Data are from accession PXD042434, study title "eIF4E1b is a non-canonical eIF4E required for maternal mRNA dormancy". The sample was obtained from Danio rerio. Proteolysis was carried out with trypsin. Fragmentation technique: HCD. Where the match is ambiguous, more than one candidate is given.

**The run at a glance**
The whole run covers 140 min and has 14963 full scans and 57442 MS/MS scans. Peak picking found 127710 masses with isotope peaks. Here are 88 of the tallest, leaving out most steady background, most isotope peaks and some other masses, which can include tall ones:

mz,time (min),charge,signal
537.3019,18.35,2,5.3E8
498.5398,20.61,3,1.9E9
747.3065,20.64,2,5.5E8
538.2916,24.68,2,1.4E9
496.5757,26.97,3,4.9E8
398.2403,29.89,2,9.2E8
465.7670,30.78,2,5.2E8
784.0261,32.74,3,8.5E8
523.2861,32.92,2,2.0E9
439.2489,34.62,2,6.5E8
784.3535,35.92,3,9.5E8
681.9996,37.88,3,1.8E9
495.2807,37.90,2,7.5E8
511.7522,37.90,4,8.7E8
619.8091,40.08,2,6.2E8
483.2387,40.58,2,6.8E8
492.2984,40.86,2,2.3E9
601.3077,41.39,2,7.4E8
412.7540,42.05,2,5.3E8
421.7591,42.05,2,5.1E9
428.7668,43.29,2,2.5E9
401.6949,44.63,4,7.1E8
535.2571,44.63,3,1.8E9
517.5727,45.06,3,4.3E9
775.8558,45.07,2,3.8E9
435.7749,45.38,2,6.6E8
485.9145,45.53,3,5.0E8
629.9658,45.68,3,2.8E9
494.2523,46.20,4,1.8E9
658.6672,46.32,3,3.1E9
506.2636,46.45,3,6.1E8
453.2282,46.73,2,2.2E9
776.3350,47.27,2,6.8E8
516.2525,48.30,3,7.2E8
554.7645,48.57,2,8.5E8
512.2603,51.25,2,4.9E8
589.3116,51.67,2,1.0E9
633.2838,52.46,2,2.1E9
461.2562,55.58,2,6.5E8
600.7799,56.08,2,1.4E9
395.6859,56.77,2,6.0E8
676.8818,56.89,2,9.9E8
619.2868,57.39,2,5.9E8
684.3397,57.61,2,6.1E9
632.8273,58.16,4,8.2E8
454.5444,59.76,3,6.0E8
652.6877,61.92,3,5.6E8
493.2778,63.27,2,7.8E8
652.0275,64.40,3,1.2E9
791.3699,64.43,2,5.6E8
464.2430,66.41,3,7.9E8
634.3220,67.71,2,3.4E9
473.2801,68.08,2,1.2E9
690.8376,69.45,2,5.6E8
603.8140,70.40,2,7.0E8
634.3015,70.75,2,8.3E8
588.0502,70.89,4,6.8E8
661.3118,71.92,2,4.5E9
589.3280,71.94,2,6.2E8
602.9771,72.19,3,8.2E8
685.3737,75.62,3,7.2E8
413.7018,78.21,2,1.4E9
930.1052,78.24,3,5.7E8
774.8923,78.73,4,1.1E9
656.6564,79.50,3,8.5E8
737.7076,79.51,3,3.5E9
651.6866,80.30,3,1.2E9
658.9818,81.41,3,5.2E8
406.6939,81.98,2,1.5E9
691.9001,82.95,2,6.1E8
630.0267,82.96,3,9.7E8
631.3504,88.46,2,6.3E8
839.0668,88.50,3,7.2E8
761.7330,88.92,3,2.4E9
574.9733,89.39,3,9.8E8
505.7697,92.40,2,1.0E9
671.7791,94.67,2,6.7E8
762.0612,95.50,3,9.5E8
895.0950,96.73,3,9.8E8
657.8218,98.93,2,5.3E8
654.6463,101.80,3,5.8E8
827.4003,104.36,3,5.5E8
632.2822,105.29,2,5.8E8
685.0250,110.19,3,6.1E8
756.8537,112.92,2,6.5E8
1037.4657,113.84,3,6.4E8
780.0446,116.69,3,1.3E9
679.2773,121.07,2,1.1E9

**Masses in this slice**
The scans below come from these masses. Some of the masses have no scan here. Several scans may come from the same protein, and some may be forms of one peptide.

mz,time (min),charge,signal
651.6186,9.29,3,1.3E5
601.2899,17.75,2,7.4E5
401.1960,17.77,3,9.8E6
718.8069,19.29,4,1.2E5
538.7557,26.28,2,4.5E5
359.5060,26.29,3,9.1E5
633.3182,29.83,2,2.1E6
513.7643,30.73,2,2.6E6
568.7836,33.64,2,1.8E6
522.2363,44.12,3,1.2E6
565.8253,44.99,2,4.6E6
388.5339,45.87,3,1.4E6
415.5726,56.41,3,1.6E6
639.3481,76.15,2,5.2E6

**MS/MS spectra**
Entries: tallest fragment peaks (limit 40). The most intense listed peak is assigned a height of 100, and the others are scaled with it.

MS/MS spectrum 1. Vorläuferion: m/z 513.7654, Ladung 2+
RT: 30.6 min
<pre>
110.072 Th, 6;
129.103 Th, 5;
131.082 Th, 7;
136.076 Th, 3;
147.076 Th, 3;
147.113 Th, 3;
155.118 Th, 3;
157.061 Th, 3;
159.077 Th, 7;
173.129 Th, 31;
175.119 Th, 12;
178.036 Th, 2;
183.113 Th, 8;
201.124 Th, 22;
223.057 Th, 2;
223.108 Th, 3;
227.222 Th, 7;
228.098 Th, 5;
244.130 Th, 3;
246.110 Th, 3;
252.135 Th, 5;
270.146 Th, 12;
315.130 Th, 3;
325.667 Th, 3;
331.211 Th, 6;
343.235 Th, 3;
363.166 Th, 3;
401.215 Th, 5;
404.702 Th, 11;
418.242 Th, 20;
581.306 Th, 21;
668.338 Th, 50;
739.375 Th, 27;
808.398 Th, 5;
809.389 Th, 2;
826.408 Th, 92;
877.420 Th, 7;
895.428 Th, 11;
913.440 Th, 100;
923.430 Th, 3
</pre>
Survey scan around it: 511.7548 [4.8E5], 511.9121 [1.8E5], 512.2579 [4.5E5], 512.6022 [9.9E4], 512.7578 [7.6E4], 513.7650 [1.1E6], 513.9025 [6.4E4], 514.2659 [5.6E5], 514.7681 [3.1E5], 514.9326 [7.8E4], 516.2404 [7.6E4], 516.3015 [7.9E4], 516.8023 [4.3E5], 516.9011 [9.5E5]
Best hit: ISSASYSGVR
Assignment confidence: 99%
What each peak is:
131.08  internal-SA-CO
136.08  imm. Y
159.08  internal-SA
173.13  a2
175.12  y1
183.11  b2-H2O
201.12  b2
228.10  internal-SSA-H2O
244.13  internal-SGV
246.11  internal-SSA
270.15  b3-H2O
325.67  y6-H2O^2
331.21  y3
401.22  y4-NH3
404.70  y8-H2O^2
418.24  y4
581.31  y5
668.34  y6
739.38  y7
808.40  y8-H2O
826.41  y8
895.43  y9-H2O
913.44  y9

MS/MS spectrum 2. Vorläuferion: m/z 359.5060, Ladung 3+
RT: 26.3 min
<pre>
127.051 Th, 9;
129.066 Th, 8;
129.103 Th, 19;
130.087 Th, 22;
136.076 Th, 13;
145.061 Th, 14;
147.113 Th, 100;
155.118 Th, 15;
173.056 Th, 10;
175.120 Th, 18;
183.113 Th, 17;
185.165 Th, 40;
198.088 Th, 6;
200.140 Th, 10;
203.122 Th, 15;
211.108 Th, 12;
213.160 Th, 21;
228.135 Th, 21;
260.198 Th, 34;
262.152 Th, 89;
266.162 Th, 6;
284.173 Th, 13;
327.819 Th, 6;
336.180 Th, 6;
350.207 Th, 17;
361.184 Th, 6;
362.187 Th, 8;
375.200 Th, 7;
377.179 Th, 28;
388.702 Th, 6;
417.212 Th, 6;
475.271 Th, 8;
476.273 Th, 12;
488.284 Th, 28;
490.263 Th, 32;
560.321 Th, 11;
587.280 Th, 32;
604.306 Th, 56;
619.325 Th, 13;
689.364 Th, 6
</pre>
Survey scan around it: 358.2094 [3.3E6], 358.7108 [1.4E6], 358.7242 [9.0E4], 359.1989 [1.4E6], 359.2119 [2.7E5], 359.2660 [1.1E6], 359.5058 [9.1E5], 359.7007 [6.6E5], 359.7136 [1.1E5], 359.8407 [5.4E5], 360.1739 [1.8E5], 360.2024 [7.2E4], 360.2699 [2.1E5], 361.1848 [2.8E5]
Best hit: DGAGSEYLHK
Assignment confidence: 99%
What each peak is:
129.10  y1-H2O
130.09  y1-NH3
136.08  imm. Y
145.06  a2
147.11  y1
173.06  b2
266.16  y2-H2O
284.17  y2
336.18  y5-H2O^2
388.70  y6^2
417.21  y7^2
560.32  y4
689.36  y5

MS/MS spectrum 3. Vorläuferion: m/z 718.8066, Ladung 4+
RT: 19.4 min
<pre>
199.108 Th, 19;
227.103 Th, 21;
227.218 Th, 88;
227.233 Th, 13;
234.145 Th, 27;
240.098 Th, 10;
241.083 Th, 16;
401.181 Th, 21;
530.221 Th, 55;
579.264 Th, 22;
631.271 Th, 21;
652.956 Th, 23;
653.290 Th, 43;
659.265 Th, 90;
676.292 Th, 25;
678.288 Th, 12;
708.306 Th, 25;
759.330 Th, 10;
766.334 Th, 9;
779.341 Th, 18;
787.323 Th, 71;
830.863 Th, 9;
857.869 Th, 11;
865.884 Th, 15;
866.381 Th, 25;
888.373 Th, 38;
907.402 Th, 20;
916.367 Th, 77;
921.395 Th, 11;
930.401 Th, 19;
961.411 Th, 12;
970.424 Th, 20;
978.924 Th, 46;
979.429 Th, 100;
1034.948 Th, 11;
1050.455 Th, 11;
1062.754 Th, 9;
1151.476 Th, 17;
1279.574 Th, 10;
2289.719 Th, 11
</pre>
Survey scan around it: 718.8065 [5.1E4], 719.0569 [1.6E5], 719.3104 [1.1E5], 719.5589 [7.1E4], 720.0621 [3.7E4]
Best hit: REDEEQEPEAENHKEDGAAESEESK
Assignment confidence: 99%
What each peak is:
199.11  internal-EP-CO
227.10  internal-EP
234.15  y2
401.18  b3
530.22  b4
579.26  y5
631.27  a5
652.96  y18^3
653.29  y18^3 13C
659.27  b5
678.29  internal-PEAENH
708.31  y6
759.33  a6
779.34  y7
787.32  b6
865.88  y16^2
866.38  y16^2 13C
888.37  a7
907.40  y9
916.37  b7
921.40  y17-H2O^2
930.40  y17^2
978.92  y18^2
979.43  y18^2 13C
1151.48  y11
1279.57  y12

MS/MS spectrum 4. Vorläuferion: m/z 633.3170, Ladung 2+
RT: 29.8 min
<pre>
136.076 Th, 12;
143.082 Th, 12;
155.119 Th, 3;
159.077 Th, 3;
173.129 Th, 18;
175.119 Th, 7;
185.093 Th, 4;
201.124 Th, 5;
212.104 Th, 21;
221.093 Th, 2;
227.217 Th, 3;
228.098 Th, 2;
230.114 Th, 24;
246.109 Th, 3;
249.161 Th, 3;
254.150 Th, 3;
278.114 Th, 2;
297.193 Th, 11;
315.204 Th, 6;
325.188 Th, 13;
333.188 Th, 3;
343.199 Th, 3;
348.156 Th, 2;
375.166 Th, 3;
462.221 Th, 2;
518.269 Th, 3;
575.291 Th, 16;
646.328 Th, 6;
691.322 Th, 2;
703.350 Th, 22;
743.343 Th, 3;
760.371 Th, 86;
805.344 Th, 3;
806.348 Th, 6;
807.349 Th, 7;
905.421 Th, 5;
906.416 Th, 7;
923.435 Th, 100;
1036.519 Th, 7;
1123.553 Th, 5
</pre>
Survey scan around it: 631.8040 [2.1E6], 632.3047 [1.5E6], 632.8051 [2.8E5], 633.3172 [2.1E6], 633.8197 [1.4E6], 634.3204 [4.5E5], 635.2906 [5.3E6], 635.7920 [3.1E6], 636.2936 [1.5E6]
Best hit: AASIYGGAGGQGTR
Assignment confidence: 99%
What each peak is:
136.08  imm. Y
143.08  b2
159.08  internal-AS
173.13  internal-SI-CO
175.12  y1
201.12  internal-SI
212.10  b3-H2O
221.09  internal-YG
230.11  b3
278.11  internal-YGG
315.20  a4
325.19  b4-H2O
333.19  y3
343.20  b4
462.22  y10^2
518.27  y5
575.29  y6
646.33  y7
703.35  y8
743.34  y9-NH3
760.37  y9
905.42  y10-H2O
906.42  y10-NH3
923.44  y10
1036.52  y11
1123.55  y12

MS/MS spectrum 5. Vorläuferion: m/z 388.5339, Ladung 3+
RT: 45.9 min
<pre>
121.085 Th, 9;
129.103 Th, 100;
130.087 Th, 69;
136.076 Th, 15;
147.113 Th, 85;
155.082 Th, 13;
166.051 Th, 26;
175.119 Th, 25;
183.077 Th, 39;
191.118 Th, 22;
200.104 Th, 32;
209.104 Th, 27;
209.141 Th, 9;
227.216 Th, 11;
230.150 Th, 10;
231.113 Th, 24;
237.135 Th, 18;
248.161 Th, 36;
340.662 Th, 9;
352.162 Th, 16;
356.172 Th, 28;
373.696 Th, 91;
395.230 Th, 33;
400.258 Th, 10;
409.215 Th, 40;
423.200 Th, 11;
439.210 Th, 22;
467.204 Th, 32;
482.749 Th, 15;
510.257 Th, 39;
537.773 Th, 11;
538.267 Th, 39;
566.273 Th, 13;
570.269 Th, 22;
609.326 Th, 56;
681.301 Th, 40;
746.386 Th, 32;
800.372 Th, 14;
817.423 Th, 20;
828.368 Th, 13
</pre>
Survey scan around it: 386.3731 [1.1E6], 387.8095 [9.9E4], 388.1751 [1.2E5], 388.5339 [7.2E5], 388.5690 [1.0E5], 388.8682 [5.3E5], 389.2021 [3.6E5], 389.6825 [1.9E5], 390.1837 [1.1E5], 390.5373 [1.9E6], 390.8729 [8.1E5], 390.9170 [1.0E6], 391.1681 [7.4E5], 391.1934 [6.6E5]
Best hit: AQFAHVDFTK
Assignment confidence: 99%
What each peak is:
129.10  y1-H2O
130.09  y1-NH3
147.11  y1
183.08  b2-NH3
200.10  b2
209.10  internal-AH
209.14  internal-HV-CO
230.15  y2-H2O
237.14  internal-HV
248.16  y2
352.16  internal-HVD
356.17  internal-FAH
373.70  y6^2
395.23  y3
409.22  y7^2
423.20  internal-AHVD
482.75  y8^2
510.26  y4
537.77  y9-H2O^2
538.27  y9-NH3^2
609.33  y5
746.39  y6
817.42  y7

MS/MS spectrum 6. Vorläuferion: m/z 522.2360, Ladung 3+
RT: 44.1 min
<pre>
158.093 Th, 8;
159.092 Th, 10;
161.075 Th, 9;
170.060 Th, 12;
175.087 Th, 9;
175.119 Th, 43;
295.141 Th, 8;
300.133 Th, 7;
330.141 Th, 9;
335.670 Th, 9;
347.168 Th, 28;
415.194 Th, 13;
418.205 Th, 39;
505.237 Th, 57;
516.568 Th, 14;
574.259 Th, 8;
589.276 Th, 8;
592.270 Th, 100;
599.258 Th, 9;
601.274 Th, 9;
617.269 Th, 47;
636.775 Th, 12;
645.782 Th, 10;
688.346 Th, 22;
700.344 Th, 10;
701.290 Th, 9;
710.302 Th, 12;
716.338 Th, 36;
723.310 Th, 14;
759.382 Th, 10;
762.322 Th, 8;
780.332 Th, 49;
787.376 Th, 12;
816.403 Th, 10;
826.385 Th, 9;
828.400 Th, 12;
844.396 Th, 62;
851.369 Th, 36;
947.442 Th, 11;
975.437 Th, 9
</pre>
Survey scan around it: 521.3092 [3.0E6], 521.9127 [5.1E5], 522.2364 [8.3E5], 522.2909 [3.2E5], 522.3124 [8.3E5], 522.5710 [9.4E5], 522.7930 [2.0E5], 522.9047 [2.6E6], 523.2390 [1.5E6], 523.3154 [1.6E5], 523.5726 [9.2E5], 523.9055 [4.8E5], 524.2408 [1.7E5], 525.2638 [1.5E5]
Best hit: no confident match

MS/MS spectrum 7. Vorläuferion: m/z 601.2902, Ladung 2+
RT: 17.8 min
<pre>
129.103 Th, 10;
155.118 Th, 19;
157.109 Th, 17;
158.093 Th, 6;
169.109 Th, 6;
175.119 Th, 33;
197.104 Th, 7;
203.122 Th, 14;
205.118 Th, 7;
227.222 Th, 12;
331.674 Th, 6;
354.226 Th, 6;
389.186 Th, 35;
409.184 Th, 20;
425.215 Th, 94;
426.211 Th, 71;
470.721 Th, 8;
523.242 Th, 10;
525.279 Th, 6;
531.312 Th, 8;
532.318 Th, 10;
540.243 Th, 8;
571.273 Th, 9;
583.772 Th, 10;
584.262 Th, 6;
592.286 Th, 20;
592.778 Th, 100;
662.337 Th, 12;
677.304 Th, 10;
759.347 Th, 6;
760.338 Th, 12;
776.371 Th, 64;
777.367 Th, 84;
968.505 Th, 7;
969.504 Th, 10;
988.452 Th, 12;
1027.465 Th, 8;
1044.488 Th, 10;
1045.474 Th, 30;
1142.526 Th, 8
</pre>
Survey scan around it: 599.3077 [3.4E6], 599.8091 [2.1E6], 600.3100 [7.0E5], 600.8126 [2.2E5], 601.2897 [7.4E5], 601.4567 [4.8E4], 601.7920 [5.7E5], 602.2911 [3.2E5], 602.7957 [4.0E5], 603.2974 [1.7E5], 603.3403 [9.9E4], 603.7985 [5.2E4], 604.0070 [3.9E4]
Best hit: RGPDVHDYSR
Assignment confidence: 99%
What each peak is:
157.11  y1-H2O
158.09  y1-NH3
175.12  y1
197.10  b2-NH3
331.67  b6^2
389.19  b7^2
409.18  b4-NH3
425.22  y3
426.21  b4
470.72  b8^2
523.24  y9^2
525.28  b5
540.24  y4
592.29  p-H2O^2
592.78  p-NH3^2
662.34  b6
677.30  y5
760.34  b7-NH3
776.37  y6
777.37  b7
988.45  y8
1027.47  b9
1045.47  y9

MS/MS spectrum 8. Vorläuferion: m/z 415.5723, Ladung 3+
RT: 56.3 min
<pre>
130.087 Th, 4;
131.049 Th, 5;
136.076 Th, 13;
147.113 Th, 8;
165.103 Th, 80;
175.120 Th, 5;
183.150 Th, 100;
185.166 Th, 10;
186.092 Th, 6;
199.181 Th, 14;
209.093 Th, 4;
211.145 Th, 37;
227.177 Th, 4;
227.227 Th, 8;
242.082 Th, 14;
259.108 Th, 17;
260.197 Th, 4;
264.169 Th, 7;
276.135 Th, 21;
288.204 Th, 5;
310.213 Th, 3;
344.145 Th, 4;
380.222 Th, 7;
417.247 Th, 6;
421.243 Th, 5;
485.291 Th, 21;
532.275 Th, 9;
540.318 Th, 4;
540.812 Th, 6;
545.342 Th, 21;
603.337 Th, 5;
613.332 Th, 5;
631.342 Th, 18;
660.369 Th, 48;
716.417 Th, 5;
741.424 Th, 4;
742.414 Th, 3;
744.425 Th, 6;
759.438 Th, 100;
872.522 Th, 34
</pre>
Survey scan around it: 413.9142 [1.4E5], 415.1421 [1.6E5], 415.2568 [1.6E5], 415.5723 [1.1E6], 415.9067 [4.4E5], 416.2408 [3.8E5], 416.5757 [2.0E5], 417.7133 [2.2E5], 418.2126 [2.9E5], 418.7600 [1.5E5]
Best hit: FQPIVDELRK
Assignment confidence: 99%
What each peak is:
130.09  y1-NH3
147.11  y1
183.15  internal-PI-CO
211.15  internal-PI
259.11  b2-NH3
264.17  y4-H2O^2
276.14  b2
310.21  internal-PIV
344.15  internal-VDE
380.22  y6^2
485.29  y8^2
540.32  y9-H2O^2
540.81  y9-NH3^2
545.34  y4
660.37  y5
741.42  y6-H2O
742.41  y6-NH3
759.44  y6
872.52  y7

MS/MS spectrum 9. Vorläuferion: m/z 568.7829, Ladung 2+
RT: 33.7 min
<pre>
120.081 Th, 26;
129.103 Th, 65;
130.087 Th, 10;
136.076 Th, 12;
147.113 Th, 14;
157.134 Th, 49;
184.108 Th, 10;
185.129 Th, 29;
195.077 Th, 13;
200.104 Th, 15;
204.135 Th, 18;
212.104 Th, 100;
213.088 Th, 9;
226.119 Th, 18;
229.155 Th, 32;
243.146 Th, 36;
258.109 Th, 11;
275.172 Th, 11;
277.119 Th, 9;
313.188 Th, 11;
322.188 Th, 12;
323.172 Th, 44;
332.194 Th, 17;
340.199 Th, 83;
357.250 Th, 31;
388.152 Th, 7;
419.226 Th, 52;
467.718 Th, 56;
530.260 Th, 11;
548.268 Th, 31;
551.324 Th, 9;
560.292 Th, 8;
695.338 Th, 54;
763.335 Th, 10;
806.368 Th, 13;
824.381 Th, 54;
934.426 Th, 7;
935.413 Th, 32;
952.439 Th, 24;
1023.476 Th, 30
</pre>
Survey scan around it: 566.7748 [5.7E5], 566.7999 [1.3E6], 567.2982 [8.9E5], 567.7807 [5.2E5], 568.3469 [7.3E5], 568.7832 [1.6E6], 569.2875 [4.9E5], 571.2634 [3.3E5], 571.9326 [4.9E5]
Best hit: LAQEFQ(+0.98)SGAGK
Assignment confidence: 99%
What each peak is:
120.08  imm. F
129.10  y1-H2O
130.09  y1-NH3
147.11  y1
157.13  a2
185.13  b2
200.10  internal-AQ
204.14  y2
258.11  internal-QE
275.17  y3
277.12  internal-EF
313.19  b3
332.19  y4
419.23  y5
467.72  y9-H2O^2
530.26  y6-H2O
548.27  y6
695.34  y7
806.37  y8-H2O
824.38  y8
934.43  y9-H2O
935.41  y9-NH3
952.44  y9
1023.48  y10

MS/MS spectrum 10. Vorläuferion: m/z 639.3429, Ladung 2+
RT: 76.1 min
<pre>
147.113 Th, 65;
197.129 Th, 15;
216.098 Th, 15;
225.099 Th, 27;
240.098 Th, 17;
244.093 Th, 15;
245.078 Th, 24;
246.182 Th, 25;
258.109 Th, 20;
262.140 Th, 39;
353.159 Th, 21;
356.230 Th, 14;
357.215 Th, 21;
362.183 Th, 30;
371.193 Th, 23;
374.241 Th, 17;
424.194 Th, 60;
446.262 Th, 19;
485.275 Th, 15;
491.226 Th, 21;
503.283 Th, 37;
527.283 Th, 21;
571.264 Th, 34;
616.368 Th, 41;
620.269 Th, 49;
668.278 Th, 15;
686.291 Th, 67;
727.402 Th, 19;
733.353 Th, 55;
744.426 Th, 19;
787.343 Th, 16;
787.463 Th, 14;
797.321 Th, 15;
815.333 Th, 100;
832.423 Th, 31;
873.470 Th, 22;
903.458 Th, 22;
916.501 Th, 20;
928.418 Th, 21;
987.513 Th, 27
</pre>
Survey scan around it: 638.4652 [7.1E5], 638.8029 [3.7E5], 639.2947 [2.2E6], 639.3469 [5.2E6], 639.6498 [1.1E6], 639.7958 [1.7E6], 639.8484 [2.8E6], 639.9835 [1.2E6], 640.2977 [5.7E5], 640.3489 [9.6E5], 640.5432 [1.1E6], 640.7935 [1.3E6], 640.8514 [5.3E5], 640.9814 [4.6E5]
Best hit: (-17.03)-QLHEELVALDK
Assignment confidence: 99%
What each peak is:
147.11  y1
197.13  a2
262.14  y2
357.22  y3-H2O
362.18  b3
446.26  y4
491.23  b4
527.28  y9^2
620.27  b5
733.35  b6
787.46  y7
832.42  b7
903.46  b8
916.50  y8

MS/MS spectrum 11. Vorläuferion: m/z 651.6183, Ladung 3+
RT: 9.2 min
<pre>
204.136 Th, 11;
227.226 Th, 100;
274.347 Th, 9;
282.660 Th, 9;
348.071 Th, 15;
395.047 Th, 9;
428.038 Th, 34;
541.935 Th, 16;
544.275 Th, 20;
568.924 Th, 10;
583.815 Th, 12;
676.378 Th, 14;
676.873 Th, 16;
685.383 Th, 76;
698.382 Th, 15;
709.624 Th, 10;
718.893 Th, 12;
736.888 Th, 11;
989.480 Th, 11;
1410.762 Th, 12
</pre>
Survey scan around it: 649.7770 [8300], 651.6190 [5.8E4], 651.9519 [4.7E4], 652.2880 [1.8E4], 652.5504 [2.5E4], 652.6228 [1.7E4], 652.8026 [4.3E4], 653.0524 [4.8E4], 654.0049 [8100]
Best hit: no reliable match

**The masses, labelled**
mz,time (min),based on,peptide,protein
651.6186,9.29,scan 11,unassigned,-
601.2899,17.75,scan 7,RGPDVHDYSR,krt18 (or a close relative)
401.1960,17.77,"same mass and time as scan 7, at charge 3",RGPDVHDYSR,krt18 (or a close relative)
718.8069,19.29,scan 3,REDEEQEPEAENHKEDGAAESEESK,scaf11
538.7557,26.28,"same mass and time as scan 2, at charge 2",DGAGSEYLHK,cpt2
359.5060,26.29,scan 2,DGAGSEYLHK,cpt2
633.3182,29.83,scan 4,AASIYGGAGGQGTR,krt18 (or a close relative)
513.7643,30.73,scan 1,ISSASYSGVR,krt18 (or a close relative)
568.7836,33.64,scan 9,LAQEFQ(+0.98)SGAGK,cpt2
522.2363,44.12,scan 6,unassigned,-
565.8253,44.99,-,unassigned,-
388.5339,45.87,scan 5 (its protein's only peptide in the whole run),AQFAHVDFTK,mrps18b (rests on one peptide)
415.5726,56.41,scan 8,FQPIVDELRK,krt18 (or a close relative)
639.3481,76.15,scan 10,(-17.03)-QLHEELVALDK,cpt2

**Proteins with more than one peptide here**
- Scans 1, 4, 7 and 8: 4 peptides of Keratin, type I cytoskeletal 18 (krt18, Q7ZTS4). These scans cover residues 34-57 and 123-142 of its 431 residues.
- Scans 2, 9 and 10: 3 peptides of Carnitine O-palmitoyltransferase 2, mitochondrial (cpt2, Q5U3U3). These scans cover residues 40-49 and 95-116 of its 669 residues.